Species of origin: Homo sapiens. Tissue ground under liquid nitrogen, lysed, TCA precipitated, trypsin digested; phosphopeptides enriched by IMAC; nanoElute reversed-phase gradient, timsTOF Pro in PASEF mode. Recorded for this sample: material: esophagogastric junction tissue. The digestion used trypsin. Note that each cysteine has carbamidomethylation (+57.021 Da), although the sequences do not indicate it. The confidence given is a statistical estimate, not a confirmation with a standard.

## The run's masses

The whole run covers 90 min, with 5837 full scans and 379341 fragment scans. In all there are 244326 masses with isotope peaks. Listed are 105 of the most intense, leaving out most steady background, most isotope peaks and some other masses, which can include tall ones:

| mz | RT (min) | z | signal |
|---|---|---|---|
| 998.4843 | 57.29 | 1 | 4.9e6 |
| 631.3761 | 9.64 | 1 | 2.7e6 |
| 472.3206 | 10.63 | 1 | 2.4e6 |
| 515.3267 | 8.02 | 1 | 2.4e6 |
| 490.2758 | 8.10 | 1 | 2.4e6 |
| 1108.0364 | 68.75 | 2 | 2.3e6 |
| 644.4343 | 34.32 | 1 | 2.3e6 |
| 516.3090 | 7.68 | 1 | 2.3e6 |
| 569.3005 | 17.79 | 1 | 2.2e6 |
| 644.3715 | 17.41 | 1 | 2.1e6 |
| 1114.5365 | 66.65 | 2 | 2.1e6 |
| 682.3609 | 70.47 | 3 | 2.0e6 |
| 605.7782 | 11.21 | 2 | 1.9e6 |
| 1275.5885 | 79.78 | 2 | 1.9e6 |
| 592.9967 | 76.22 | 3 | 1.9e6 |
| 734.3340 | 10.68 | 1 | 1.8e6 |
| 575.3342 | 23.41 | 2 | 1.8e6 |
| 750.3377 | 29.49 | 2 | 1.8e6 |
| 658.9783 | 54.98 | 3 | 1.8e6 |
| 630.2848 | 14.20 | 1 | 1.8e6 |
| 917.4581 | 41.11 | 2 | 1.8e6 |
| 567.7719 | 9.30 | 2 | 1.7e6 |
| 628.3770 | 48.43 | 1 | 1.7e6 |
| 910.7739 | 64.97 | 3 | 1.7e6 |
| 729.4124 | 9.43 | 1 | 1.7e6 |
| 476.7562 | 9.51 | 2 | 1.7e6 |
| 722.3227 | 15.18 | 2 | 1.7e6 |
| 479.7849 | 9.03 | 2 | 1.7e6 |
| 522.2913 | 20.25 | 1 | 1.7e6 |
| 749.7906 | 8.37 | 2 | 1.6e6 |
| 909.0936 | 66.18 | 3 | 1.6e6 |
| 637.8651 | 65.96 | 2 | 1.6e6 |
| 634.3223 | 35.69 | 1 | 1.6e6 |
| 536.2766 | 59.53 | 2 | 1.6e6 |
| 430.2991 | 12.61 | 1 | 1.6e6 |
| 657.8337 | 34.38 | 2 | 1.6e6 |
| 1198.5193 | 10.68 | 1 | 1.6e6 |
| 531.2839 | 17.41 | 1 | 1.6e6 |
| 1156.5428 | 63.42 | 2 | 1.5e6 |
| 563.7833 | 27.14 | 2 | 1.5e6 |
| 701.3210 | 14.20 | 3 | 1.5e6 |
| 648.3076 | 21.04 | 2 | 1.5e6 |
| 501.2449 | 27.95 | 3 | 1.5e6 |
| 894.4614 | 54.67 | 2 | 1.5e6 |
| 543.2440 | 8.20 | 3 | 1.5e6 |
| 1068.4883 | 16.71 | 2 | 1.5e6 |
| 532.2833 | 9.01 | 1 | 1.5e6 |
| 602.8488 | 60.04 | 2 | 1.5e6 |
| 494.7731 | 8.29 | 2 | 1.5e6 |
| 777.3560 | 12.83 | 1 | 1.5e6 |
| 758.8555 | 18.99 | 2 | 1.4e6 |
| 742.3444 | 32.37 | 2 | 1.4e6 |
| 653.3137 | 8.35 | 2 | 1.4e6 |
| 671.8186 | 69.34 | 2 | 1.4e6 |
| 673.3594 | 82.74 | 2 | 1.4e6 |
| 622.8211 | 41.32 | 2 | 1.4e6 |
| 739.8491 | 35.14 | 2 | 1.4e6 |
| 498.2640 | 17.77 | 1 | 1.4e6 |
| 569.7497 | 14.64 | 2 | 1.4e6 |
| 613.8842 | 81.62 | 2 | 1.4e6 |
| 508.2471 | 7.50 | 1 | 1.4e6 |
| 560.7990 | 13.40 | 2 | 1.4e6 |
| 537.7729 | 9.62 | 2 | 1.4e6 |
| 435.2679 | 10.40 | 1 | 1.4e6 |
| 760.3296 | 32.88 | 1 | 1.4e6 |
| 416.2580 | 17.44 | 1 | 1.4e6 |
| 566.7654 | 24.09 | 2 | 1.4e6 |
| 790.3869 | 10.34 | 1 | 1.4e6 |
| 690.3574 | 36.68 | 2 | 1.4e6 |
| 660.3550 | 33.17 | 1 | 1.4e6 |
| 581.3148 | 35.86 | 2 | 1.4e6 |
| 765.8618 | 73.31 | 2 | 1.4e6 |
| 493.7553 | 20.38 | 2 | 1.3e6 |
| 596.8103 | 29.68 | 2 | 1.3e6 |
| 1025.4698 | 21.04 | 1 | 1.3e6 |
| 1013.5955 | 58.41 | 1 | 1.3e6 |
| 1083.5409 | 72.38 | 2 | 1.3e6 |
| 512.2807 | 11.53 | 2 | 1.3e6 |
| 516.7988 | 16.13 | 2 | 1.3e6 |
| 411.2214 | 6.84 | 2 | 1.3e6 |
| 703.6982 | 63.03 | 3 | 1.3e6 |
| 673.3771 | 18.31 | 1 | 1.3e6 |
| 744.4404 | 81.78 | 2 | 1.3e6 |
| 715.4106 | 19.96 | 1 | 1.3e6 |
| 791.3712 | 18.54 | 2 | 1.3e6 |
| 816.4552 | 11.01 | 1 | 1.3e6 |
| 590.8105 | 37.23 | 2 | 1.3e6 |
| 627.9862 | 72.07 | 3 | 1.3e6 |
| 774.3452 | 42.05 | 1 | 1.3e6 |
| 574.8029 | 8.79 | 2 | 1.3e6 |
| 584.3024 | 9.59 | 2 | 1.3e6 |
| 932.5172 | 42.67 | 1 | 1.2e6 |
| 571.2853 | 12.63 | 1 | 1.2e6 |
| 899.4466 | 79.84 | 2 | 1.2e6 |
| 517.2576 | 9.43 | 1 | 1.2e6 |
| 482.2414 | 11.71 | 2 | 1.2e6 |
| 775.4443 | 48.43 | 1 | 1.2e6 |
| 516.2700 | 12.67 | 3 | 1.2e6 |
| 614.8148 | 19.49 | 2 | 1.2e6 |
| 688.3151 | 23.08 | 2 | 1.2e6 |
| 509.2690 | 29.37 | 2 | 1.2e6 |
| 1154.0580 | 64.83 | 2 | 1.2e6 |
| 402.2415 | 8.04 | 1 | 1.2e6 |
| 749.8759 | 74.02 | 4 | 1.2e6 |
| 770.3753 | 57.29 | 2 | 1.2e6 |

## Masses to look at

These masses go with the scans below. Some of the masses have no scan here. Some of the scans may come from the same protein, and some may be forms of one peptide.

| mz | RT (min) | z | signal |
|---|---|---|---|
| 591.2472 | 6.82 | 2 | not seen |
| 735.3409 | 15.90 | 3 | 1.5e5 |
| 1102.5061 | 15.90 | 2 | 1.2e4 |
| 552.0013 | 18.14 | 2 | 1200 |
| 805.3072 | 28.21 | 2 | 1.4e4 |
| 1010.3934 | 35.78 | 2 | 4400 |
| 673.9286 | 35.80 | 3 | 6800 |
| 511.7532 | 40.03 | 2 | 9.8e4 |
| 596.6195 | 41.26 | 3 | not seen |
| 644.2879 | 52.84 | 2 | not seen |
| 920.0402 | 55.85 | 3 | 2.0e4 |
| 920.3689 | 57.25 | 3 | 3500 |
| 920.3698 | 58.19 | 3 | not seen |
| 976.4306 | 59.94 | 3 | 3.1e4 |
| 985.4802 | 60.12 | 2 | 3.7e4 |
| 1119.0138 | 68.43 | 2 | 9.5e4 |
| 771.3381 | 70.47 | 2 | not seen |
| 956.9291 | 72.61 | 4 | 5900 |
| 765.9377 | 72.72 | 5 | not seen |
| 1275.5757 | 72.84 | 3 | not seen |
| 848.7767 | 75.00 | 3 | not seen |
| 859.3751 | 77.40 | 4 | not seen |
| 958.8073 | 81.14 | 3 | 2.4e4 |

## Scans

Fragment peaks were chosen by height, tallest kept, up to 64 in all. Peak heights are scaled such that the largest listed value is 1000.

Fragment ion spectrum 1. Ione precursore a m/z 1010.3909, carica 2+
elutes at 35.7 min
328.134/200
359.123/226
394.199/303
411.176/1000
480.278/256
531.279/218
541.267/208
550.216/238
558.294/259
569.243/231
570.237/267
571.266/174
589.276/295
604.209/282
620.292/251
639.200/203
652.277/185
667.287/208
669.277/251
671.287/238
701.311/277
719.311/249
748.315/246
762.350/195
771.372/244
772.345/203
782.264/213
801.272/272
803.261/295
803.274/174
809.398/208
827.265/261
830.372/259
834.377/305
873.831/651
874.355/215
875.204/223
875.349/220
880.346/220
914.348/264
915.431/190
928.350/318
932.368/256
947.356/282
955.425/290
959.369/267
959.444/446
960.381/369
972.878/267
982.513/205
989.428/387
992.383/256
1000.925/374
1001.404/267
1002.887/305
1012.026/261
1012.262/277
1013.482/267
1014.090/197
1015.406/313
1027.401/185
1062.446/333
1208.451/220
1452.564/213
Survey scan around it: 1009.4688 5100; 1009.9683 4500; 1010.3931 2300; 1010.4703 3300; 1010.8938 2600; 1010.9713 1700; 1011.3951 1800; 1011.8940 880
Fragment annotation:
- 411.176: b3
- 569.243: b5
- 652.277: b6-H2O
- 801.272: y6
- 873.831: y14++
- 914.348: y7
- 928.350: b15-H2O++
- 959.369: b8
- 1001.404: precursor-H2O++
Interpretation: SWHASTECFLCSCCSK [75%] or other [25%]

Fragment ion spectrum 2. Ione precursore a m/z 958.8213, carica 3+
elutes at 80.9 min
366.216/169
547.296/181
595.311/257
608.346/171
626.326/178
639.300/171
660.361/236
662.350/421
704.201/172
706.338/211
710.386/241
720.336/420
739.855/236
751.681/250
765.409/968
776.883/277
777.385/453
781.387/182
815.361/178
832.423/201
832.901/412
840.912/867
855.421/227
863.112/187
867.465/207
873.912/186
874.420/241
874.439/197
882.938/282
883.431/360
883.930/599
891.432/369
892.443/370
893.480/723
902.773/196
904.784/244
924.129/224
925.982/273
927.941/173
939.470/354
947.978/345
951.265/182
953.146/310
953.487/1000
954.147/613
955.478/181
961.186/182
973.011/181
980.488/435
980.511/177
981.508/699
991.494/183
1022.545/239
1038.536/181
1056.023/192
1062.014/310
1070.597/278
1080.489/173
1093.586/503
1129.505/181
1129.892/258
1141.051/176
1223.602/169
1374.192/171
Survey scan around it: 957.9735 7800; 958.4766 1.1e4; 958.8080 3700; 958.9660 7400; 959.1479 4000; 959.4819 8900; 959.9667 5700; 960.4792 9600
Fragment annotation:
- 547.296: y10++
- 595.311: y5
- 626.326: b6-H2O
- 720.336: b13++
- 765.409: y7
- 776.883: b14++
- 777.385: b14++ iso1
- 781.387: b7
- 832.423: y15-NH3++
- 840.912: b15++
- 891.432: b16++
- 893.480: y8
- 939.470: b17-NH3++
- 947.978: b17++
- 953.146: precursor-NH3+++
- 953.487: precursor-NH3+++ iso1
- 980.511: y9
- 991.494: b18++
- 1022.545: b9
- 1038.536: y19-H2O++
- 1093.586: y10
Interpretation: LGVTCIHIQN(deam)GMNLQTLSQGLETFAK [65%] or LGVTCIHIQNGMN(deam)LQTLSQGLETFAK [20%] or other [15%]
The peaks do not settle the modification site.

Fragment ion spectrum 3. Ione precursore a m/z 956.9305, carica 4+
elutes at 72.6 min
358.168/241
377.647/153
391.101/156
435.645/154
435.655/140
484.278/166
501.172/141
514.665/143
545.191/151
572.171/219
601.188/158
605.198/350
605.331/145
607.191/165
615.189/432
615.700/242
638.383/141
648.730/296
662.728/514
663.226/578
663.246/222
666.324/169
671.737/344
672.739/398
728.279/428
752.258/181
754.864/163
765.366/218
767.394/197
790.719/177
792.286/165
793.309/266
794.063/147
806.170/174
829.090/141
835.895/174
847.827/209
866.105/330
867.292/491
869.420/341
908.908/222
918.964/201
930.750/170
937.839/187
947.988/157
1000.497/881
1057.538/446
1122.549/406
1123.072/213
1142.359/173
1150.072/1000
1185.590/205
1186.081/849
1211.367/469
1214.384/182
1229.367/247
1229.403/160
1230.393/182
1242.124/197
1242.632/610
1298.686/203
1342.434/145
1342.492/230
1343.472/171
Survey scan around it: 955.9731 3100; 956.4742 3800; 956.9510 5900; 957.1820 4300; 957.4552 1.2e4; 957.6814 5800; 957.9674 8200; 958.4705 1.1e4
Fragment annotation:
- 605.198: b4
- 615.189: b9++
- 662.728: b10-H2O++
- 663.226: b10-H2O++ iso1
- 666.324: y5
- 671.737: b10++
- 728.279: b11++
- 752.258: b5
- 790.719: y20+++
- 847.827: b14-H2O++
- 866.105: y22+++
- 867.292: b6
- 869.420: y14++
- 918.964: y15++
- 1000.497: y16++
- 1142.359: b8
- 1150.072: y19++
- 1185.590: y20++
- 1211.367: b9-H2O
- 1229.367: b9
- 1242.124: y21++
- 1298.686: y22++
Interpretation: HFCCFDCDSILAGEIYVMVNDKPVCKPCYVK [90%]

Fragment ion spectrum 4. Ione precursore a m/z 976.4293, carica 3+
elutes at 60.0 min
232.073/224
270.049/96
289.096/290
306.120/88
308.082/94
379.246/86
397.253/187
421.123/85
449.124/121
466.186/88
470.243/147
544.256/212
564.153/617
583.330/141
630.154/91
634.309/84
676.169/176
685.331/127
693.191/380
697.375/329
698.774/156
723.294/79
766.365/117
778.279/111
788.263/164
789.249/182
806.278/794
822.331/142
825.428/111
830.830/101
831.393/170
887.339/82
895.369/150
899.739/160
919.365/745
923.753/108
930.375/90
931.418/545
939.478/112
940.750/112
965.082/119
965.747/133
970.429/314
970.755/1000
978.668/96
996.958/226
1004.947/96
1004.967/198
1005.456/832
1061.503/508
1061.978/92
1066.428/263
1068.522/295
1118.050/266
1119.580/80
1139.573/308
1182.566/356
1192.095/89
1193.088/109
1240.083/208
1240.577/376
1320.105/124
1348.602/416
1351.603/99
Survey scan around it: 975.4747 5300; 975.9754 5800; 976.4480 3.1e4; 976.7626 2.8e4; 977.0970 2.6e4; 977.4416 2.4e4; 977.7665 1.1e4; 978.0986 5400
Fragment annotation:
- 232.073: b2
- 289.096: b3
- 379.246: y3-H2O
- 397.253: y3
- 449.124: b4
- 470.243: y7++
- 564.153: b5
- 583.330: y4
- 634.309: y10++
- 693.191: b6
- 697.375: y5
- 766.365: y12++
- 778.279: a7
- 788.263: b7-H2O
- 806.278: b7
- 825.428: y6
- 919.365: b8
- 931.418: y15++
- 939.478: y7
- 970.429: precursor-H2O+++
- 970.755: precursor-NH3+++
- 1004.967: y16++
- 1061.503: y17++
- 1066.428: b9
- 1068.522: y8
- 1118.050: y18++
- 1139.573: y9
- 1182.566: y19++
- 1240.083: y20++
- 1240.577: y20++ iso1
- 1320.105: y21++
- 1348.602: y22++
Interpretation: CAGCDELIFSNEYTQAENQNWHLK [99%]

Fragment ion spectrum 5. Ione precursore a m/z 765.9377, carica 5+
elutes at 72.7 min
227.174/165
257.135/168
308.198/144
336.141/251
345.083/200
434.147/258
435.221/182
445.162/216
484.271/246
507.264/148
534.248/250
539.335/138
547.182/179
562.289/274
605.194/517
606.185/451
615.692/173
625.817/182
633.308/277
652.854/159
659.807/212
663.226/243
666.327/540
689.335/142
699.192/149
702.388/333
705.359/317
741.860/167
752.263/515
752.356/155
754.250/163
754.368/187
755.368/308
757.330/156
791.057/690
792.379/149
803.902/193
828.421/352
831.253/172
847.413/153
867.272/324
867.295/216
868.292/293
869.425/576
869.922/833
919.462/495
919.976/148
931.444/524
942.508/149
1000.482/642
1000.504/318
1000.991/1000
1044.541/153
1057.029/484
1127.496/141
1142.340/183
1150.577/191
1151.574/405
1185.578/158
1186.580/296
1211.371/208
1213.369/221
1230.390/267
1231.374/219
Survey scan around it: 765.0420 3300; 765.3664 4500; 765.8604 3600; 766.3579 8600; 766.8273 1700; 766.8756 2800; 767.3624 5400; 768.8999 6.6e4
Fragment annotation:
- 257.135: a2
- 434.147: b6++
- 445.162: b3
- 507.264: int. IYVM
- 605.194: b4
- 606.185: b9-H2O++
- 666.327: y5
- 752.263: b5
- 754.368: y12++
- 803.902: y13++
- 828.421: y21+++
- 867.295: b6
- 868.292: b6 iso1
- 869.425: y14++
- 869.922: y14++ iso1
- 1000.504: y16++
- 1057.029: y17++
- 1142.340: b8
- 1150.577: y9
- 1151.574: y9 iso1
- 1185.578: y20++
- 1211.371: b9-H2O
Interpretation: HFCCFDCDSILAGEIYVMVNDKPVCKPCYVK selected as M+1 [90%]

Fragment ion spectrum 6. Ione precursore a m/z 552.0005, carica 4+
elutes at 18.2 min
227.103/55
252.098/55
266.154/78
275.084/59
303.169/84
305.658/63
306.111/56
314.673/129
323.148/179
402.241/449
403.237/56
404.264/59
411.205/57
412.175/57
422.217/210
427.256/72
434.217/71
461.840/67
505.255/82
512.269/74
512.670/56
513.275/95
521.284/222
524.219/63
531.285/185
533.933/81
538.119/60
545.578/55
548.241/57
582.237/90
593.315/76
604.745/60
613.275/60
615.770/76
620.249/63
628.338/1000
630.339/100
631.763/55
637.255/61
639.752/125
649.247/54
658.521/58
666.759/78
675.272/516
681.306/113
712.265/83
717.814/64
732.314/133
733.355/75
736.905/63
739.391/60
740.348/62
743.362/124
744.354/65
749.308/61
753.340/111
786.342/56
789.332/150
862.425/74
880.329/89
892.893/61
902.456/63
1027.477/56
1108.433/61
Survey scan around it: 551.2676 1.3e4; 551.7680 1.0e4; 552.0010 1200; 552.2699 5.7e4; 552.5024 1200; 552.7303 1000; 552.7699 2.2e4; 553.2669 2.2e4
Fragment annotation:
- 227.103: int. PE
- 314.673: y5++
- 323.148: b3
- 402.241: y3
- 422.217: b4
- 513.275: y4-H2O
- 521.284: b5
- 531.285: y4
- 582.237: b10++
- 628.338: y5
- 639.752: b11++
- 666.759: b12-NH3++
- 675.272: b12++
- 681.306: b6
- 743.362: y6
- 789.332: b14++
Interpretation: NHAVVCQGCHN(deam)AIDPEVQR [80%] or NHAVVCQ(deam)GCHNAIDPEVQR [15%]
The peaks do not settle the modification site.

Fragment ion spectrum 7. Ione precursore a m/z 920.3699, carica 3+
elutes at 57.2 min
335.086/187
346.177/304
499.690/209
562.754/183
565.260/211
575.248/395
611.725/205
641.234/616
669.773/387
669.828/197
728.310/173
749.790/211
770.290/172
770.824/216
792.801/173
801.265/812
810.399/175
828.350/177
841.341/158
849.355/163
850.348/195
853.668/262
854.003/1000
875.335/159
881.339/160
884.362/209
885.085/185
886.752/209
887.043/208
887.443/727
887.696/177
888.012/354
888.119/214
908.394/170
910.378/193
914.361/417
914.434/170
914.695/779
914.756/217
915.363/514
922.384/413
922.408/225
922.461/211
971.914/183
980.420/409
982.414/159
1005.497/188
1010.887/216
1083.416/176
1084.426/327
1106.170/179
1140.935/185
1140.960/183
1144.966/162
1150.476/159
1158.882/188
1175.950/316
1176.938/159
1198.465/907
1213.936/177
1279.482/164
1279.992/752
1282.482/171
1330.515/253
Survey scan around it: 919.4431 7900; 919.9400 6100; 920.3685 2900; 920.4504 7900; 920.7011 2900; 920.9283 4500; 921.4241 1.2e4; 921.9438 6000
Fragment annotation: none
Interpretation: unknown

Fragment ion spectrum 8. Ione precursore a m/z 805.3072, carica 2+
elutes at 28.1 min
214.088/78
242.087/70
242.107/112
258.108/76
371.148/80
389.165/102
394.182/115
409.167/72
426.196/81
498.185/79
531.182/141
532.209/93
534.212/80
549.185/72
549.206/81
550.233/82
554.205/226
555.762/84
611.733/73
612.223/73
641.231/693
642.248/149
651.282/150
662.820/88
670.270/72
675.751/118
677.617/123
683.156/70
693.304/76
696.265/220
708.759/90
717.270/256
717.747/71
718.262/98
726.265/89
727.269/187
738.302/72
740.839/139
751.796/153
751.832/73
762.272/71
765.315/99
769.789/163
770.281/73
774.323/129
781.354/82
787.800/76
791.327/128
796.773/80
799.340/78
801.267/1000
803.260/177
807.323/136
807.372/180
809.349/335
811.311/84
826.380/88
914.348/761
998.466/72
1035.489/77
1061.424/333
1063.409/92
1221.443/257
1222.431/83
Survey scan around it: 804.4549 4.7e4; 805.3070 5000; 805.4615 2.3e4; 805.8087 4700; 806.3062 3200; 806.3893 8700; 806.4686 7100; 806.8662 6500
Fragment annotation:
- 389.165: b4
- 394.182: y3
- 531.182: b5-H2O
- 549.206: b5
- 550.233: int. ECFL
- 554.205: y4
- 641.231: y5
- 675.751: y10++
- 696.265: b6
- 717.270: y11-H2O++
- 726.265: y11++
- 769.789: y12++
- 781.354: a7
- 791.327: b7-H2O
- 801.267: y6
- 809.349: b7
- 914.348: y7
- 1061.424: y8
- 1221.443: y9
Interpretation: ASTECFLCSCCSK [99%]

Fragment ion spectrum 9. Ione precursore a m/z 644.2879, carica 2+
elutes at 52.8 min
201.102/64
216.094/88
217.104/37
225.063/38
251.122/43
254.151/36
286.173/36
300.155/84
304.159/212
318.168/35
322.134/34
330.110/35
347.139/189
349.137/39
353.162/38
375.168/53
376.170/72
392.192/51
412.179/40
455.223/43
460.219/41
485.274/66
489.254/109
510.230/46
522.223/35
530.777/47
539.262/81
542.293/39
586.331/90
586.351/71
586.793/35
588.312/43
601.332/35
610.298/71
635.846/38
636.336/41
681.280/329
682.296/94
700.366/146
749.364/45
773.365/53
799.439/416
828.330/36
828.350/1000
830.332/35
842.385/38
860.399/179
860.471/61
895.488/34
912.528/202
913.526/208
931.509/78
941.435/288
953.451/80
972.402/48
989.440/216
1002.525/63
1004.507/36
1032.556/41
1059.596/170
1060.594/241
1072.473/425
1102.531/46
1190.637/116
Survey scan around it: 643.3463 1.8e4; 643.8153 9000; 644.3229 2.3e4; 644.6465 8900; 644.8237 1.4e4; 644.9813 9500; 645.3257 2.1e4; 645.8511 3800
Fragment annotation:
- 216.094: b2
- 304.159: y2
- 330.110: b3-NH3
- 347.139: b3
- 460.219: b4
- 681.280: y5
- 828.350: y6
- 941.435: y7
- 1072.473: y8
Interpretation: SQMIFFDDER [99%]

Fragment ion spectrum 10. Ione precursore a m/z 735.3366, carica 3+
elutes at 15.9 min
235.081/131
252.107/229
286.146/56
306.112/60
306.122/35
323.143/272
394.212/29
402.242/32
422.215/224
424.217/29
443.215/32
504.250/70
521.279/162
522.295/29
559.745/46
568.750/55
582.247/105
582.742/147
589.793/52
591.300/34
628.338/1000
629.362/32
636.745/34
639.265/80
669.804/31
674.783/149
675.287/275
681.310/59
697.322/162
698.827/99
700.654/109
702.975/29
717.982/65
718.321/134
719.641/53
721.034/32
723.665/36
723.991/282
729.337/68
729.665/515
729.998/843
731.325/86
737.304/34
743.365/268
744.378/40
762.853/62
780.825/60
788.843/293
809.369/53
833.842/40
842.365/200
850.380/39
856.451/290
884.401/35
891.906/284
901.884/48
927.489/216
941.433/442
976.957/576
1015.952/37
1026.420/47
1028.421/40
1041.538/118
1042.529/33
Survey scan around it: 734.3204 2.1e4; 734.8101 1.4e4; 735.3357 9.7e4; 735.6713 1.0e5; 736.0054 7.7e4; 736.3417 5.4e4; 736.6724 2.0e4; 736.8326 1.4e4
Fragment annotation:
- 235.081: b2-NH3
- 252.107: b2
- 286.146: y2-NH3
- 306.122: b3-NH3
- 323.143: b3
- 402.242: y3
- 422.215: b4
- 504.250: b5-NH3
- 521.279: b5
- 582.247: b10++
- 589.793: y10++
- 628.338: y5
- 639.265: b11++
- 669.804: y11++
- 674.783: b12++
- 681.310: b6
- 697.322: y18+++
- 729.337: precursor-H2O+++
- 729.665: precursor-NH3+++
- 729.998: precursor-NH3+++ iso1
- 731.325: b13++
- 743.365: y6
- 788.843: b14++
- 809.369: b7
- 833.842: y14-NH3++
- 842.365: y14++
- 856.451: y7
- 891.906: y15++
- 901.884: b16++
- 927.489: y8
- 941.433: y16++
- 976.957: y17++
- 1026.420: b9
- 1041.538: y9
Interpretation: NHAVVCQGCHNAIDPEVQR [99%]

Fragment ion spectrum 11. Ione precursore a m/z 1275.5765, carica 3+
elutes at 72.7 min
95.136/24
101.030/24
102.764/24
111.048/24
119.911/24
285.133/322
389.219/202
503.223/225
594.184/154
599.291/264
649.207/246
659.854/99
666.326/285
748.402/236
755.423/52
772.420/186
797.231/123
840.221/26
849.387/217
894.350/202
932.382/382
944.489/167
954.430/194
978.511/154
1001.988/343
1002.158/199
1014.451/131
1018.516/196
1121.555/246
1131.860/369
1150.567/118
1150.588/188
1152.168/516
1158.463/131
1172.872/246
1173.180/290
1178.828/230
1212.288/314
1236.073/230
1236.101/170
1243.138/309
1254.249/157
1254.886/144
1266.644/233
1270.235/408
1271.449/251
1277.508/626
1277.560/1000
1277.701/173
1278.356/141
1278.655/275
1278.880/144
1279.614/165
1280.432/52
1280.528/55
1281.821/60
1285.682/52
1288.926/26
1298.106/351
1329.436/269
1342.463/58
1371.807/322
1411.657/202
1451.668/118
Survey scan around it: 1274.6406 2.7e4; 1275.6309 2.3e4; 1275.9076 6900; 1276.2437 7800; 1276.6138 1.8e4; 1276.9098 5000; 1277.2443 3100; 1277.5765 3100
Fragment annotation:
- 285.133: b2
- 666.326: y5
- 1121.555: y18++
- 1150.567: y9
- 1278.655: y10
- 1342.463: b10
Interpretation: HFCCFDCDSILAGEIYVMVNDKPVCKPCYVK [60%] or other [40%]

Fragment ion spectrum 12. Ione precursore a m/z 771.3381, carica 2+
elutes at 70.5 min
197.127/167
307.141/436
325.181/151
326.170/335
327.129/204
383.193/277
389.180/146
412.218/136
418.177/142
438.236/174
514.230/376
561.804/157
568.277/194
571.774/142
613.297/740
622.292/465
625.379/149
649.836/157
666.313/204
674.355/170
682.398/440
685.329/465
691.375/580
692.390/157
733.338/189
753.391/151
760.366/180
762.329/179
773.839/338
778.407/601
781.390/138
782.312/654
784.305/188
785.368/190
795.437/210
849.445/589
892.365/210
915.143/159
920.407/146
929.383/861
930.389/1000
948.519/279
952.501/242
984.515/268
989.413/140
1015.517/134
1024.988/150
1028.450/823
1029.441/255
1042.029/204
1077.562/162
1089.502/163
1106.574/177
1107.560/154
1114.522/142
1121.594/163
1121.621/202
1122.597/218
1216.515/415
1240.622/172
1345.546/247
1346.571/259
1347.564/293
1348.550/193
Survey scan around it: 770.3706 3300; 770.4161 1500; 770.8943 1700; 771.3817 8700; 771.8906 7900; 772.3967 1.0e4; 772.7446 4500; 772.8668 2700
Fragment annotation:
- 197.127: b2
- 307.141: y2
- 326.170: b3
- 383.193: b4
- 418.177: y3-H2O
- 514.230: b5
- 613.297: b6
- 622.292: y5
- 760.366: b7
- 762.329: precursor-H2O++
- 782.312: y6
- 920.407: b8
- 929.383: y7
- 930.389: y7 iso1
- 989.413: b9-H2O
- 1028.450: y8
- 1216.515: y10
- 1345.546: y11
Interpretation: PVEGMVFCSVECK [99%]

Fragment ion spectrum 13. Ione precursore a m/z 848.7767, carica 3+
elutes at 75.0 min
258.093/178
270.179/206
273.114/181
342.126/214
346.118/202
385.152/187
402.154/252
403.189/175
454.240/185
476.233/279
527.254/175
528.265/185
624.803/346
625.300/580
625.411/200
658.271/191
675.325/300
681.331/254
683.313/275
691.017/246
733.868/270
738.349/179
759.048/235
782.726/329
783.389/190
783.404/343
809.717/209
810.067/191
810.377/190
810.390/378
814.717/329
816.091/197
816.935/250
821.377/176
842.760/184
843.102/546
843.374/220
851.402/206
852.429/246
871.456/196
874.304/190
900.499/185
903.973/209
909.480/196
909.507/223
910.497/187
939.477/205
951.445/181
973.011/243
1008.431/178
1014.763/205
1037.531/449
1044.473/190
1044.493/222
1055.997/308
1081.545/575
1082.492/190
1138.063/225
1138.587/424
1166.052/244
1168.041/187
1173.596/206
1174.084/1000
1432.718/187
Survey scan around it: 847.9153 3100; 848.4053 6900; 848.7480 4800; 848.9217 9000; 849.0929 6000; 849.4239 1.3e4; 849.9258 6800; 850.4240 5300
Fragment annotation:
- 270.179: b3
- 759.048: y20+++
- 782.726: y21+++
- 842.760: precursor-H2O+++
- 843.102: precursor-NH3+++
- 973.011: y17++
- 1037.531: y18++
- 1138.063: y20++
- 1173.596: y21++
Interpretation: VVANSEEIAFYGGHEVELALLQR [60%] or other [40%]

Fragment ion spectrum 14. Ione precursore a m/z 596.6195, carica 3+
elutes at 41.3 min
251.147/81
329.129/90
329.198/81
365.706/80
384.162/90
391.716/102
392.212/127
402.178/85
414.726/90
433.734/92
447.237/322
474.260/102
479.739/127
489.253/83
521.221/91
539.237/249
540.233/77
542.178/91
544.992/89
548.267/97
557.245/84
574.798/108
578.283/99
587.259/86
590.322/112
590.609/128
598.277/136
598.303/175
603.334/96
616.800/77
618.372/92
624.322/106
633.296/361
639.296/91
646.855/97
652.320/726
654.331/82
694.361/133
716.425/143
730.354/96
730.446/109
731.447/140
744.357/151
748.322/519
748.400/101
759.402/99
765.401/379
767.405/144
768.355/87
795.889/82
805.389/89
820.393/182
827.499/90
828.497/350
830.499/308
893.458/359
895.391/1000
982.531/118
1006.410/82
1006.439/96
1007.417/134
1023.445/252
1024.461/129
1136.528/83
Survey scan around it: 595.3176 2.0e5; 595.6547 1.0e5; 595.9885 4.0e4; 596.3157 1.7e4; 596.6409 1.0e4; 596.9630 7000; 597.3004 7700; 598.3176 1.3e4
Fragment annotation:
- 251.147: int. HL
- 384.162: b3-H2O
- 402.178: b3
- 447.237: y4
- 489.253: int. HTHL
- 521.221: b4-H2O
- 539.237: b4
- 578.283: b9++
- 590.609: precursor-H2O+++
- 598.277: b10-NH3++
- 616.800: y11-NH3++
- 624.322: a5
- 633.296: y6
- 652.320: b5
- 744.357: y13++
- 748.322: y7
- 765.401: b6
- 893.458: b7
- 895.391: y8
- 1006.439: y9-NH3
- 1023.445: y9
- 1136.528: y10
Interpretation: YHTHLLQFDGEGGWK [99%]

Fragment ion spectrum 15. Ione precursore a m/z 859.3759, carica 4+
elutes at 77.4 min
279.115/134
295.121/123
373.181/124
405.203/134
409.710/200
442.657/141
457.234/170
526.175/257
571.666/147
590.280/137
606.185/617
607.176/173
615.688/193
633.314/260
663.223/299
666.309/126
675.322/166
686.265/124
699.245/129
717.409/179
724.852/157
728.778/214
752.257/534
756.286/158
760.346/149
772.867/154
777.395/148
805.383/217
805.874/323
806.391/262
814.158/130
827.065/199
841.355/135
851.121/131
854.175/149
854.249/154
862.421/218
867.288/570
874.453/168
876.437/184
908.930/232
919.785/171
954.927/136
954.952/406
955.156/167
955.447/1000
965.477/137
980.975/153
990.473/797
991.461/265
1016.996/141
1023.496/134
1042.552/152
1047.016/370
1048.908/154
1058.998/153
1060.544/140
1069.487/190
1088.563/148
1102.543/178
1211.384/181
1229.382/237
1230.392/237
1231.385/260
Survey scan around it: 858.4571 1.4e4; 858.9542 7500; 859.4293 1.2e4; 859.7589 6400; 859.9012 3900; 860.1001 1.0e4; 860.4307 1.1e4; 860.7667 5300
Compared with scan 3, this peptide measures about 390.22 Da lighter. The peaks in common include scan 3's b5, b6 and b9. Moved by the same mass, divided by the ion's charge: scan 3's y16++ to 805.383 (y13++ here), y19++ to 954.952 (y16++ here), y20++ to 990.473 (y17++ here), y21++ to 1047.016 (y18++ here).
Fragment annotation:
- 373.181: y9+++
- 606.185: b9-H2O++
- 752.257: b5
- 760.346: y6
- 805.383: y13++
- 867.288: b6
- 954.952: y16++
- 990.473: y17++
- 1047.016: y18++
- 1211.384: b9-H2O
- 1229.382: b9
- 1230.392: b9 iso1
- 1231.385: b9 iso2
Interpretation: HFCCFDCDSILAGEIYVMVNDKPVCKPC [90%]

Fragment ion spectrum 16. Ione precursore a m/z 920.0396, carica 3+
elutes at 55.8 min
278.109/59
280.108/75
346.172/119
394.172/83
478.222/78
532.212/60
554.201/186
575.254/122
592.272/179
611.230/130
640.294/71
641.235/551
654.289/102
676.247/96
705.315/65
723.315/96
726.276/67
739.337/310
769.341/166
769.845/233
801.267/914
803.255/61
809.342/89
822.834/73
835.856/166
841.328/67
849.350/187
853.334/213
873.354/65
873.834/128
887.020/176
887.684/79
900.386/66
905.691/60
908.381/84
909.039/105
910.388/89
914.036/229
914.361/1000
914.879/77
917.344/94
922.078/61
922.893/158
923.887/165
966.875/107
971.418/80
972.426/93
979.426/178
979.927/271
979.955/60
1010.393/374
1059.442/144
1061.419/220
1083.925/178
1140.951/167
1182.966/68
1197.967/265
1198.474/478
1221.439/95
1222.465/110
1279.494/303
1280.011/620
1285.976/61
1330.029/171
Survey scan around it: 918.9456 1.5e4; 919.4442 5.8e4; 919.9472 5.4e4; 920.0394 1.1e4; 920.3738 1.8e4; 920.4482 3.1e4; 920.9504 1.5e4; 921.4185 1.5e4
Compared with scan 8, the neutral mass is about 1148.50 Da heavier. Recurring here: scan 8's y3, y4, y5, y6, y7, y8, y9 and y11++.
Fragment annotation:
- 346.172: b3-H2O
- 394.172: y3
- 478.222: b4
- 554.201: y4
- 575.254: b9++
- 592.272: b5
- 611.230: y9++
- 641.235: y5
- 654.289: b11++
- 726.276: y11++
- 739.337: b6
- 769.341: b13++
- 769.845: b13++ iso1
- 801.267: y6
- 809.342: b7-NH3
- 849.350: b14++
- 853.334: y20+++
- 873.834: y14++
- 887.020: y21+++
- 914.036: precursor-H2O+++
- 914.361: y7
- 922.893: b15++
- 966.875: y15++
- 979.426: b16++
- 979.927: b16++ iso1
- 1010.393: y16++
- 1059.442: b17++
- 1061.419: y8
- 1083.925: y17++
- 1140.951: y18++
- 1182.966: b19++
- 1197.967: y19++
- 1198.474: y19++ iso1
- 1221.439: y9
- 1279.494: y20++
- 1330.029: y21++
Interpretation: VTYNNFSWHASTECFLCSCCSK [99%]

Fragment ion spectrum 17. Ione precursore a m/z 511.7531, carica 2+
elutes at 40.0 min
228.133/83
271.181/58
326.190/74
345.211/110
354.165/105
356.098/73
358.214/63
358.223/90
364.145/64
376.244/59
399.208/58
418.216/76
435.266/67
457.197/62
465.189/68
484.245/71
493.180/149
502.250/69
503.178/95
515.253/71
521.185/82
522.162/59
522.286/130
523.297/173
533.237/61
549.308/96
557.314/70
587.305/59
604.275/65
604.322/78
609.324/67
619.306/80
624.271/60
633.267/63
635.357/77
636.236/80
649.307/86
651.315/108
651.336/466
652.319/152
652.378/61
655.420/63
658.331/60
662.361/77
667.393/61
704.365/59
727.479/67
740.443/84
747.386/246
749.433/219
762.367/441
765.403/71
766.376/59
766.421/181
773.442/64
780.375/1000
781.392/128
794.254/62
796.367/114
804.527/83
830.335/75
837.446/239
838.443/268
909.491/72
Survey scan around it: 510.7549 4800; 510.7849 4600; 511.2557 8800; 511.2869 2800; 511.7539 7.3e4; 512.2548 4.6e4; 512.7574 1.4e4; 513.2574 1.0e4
Fragment annotation: none
Interpretation: none found

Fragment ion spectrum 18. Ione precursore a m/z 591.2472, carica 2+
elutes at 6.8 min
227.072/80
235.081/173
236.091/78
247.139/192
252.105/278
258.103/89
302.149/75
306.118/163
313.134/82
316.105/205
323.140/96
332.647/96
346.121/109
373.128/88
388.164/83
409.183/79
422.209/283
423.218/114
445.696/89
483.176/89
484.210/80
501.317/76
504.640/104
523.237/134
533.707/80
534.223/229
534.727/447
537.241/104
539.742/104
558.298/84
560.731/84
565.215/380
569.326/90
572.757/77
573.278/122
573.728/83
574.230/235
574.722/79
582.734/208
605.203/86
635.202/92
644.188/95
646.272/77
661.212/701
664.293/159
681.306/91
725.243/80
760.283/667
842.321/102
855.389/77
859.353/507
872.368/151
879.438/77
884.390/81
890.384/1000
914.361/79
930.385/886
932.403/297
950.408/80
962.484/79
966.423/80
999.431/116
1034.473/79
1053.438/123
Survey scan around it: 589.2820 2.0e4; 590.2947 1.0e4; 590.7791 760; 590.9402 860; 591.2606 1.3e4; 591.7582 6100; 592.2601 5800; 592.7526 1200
Compared with scan 10, this peptide measures about 1022.51 Da lighter. Recurring here: that scan's b2, b3, b4 and b6.
Fragment annotation:
- 235.081: b2-NH3
- 252.105: b2
- 306.118: b3-NH3
- 316.105: y2
- 323.140: b3
- 332.647: b6-NH3++
- 373.128: y3
- 388.164: int. VCQ
- 422.209: b4
- 483.176: y4-H2O
- 534.223: y9++
- 582.734: precursor-NH3++
- 644.188: y5-NH3
- 661.212: y5
- 664.293: b6-NH3
- 681.306: b6
- 760.283: y6
- 842.321: y7-NH3
- 859.353: y7
- 930.385: y8
Interpretation: NHAVVCQGCH [99%]

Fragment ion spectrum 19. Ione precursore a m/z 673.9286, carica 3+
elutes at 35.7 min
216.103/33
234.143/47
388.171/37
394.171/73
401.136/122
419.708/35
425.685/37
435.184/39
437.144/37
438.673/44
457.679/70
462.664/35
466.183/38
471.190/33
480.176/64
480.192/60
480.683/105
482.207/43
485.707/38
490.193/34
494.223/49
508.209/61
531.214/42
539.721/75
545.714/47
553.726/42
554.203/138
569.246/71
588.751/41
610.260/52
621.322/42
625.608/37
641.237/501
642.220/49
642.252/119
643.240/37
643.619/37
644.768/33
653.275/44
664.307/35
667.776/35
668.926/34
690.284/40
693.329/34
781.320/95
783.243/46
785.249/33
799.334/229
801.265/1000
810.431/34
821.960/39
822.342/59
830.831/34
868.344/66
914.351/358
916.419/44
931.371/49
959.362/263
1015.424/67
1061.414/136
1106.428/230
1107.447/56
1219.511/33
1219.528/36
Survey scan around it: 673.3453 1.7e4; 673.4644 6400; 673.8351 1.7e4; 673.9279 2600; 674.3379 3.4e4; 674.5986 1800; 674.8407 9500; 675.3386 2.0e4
Compared with scan 8, the neutral mass is about 410.16 Da heavier. Shared peaks include scan 8's y4, y5, y6, y7 and y8. Shifted by that mass: that scan's b4 to 799.334 (b7 here), b5 to 959.362 (b8 here), b6 to 1106.428 (b9 here), b7 to 1219.528 (b10 here).
Fragment annotation:
- 234.143: y2
- 394.171: y3
- 401.136: y6++
- 437.144: int. ECF
- 457.679: y7++
- 480.192: b8++
- 482.207: b4
- 531.214: y8++
- 553.726: b9++
- 554.203: y4
- 569.246: b5
- 610.260: b10++
- 641.237: y5
- 690.284: b11++
- 781.320: b7-H2O
- 783.243: y6-H2O
- 799.334: b7
- 801.265: y6
- 914.351: y7
- 931.371: a8
- 959.362: b8
- 1061.414: y8
- 1106.428: b9
- 1219.528: b10
Interpretation: SWHASTECFLCSCCSK [99%]

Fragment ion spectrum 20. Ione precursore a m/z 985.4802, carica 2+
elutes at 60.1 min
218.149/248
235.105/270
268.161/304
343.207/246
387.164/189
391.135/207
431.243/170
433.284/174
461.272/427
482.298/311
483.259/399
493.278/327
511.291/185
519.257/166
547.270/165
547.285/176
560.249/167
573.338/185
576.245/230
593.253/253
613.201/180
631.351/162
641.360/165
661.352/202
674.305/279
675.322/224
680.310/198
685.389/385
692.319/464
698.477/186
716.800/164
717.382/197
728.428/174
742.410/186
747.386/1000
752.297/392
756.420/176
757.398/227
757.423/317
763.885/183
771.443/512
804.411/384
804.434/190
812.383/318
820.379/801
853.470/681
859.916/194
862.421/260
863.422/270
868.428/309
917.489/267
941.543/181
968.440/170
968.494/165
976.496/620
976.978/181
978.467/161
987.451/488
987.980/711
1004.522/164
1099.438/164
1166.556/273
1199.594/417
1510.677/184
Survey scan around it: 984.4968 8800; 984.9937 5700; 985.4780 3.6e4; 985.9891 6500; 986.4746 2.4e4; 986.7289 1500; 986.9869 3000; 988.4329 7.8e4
Fragment annotation:
- 235.105: b2
- 461.272: b4
- 547.270: y5
- 747.386: y7
- 868.428: y16++
- 917.489: y9
- 1004.522: y10
Interpretation: YALLDECTSAVSIDVEGK [90%]

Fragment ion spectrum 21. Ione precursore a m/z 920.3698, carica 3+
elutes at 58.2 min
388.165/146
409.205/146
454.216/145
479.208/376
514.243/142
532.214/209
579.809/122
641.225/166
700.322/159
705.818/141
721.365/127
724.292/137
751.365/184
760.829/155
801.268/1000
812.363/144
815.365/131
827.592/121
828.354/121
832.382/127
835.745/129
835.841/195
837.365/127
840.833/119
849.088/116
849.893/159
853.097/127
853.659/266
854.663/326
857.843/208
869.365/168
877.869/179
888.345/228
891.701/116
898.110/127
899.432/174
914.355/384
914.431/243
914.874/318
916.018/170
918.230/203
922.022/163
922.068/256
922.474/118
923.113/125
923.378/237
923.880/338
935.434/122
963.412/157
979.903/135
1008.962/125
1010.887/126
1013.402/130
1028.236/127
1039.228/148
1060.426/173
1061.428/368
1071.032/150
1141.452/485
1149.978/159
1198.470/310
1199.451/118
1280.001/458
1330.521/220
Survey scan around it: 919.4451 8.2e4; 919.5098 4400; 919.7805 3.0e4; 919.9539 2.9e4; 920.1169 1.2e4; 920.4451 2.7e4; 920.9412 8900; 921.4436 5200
Fragment annotation:
- 760.829: b13-H2O++
- 801.268: y6
- 840.833: b14-H2O++
- 914.355: y7
- 914.874: b15-NH3++
- 923.378: b15++
- 923.880: b15++ iso1
- 979.903: b16++
- 1061.428: y8
- 1141.452: y18++
- 1198.470: y19++
- 1280.001: y20++
- 1330.521: y21++
Interpretation: VTYNN(deam)FSWHASTECFLCSCCSK [30%] or VTYN(deam)NFSWHASTECFLCSCCSK [10%] or other [60%]
The peaks do not settle the modification site.

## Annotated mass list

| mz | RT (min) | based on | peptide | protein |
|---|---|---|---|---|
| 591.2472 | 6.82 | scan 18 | NHAVVCQGCH | TES |
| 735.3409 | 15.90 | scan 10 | NHAVVCQGCHNAIDPEVQR | TES |
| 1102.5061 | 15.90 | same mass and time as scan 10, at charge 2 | NHAVVCQGCHNAIDPEVQR | TES |
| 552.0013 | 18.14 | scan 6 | NHAVVCQGCHN(deam)AIDPEVQR (site uncertain) | TES |
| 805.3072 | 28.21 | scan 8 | ASTECFLCSCCSK | TES |
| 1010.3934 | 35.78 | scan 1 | SWHASTECFLCSCCSK (uncertain) | TES, if the peptide is right |
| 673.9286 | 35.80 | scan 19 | SWHASTECFLCSCCSK | TES |
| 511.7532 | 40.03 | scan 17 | unassigned | - |
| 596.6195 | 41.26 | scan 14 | YHTHLLQFDGEGGWK | ABCD1 |
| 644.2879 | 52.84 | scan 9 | SQMIFFDDER | MDP1 |
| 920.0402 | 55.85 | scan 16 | VTYNNFSWHASTECFLCSCCSK | TES |
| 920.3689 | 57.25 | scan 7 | unassigned | - |
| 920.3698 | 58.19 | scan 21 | VTYNN(deam)FSWHASTECFLCSCCSK (only a guess) | TES, if the peptide is right |
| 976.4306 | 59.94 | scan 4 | CAGCDELIFSNEYTQAENQNWHLK | TES |
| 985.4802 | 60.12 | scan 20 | YALLDECTSAVSIDVEGK | ABCD1 (or a close relative) |
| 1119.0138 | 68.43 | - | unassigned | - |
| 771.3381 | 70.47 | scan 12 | PVEGMVFCSVECK | TES |
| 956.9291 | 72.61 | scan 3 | HFCCFDCDSILAGEIYVMVNDKPVCKPCYVK | TES |
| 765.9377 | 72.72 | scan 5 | HFCCFDCDSILAGEIYVMVNDKPVCKPCYVK selected as M+1 | TES |
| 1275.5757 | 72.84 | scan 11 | HFCCFDCDSILAGEIYVMVNDKPVCKPCYVK (uncertain) | TES, if the peptide is right |
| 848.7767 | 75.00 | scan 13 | VVANSEEIAFYGGHEVELALLQR (uncertain) | ABCD1, if the peptide is right |
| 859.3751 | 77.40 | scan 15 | HFCCFDCDSILAGEIYVMVNDKPVCKPC | TES |
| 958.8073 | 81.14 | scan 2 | LGVTCIHIQN(deam)GMNLQTLSQGLETFAK (site uncertain) | MDP1 |

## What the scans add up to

- Scans 2 and 9: 2 peptides of Magnesium-dependent phosphatase 1 (MDP1, Q86V88). These scans cover residues 116-125 and 134-159 of its 176 residues.
- Scans 3, 4, 5, 6, 8, 10, 12, 15, 16, 18 and 19: 9 peptides of Testin (TES, Q9UGI8). These scans cover residues 301-396 and 405-417 of its 421 residues. Scans 1, 11 and 21 may belong here too.
- Scans 14 and 20: 2 peptides of ATP-binding cassette sub-family D member 1 (ABCD1, P33897). These scans cover residues 625-642 and 666-680 of its 745 residues. 1 of the peptides could also come from a close relative. Scan 13 may belong here too.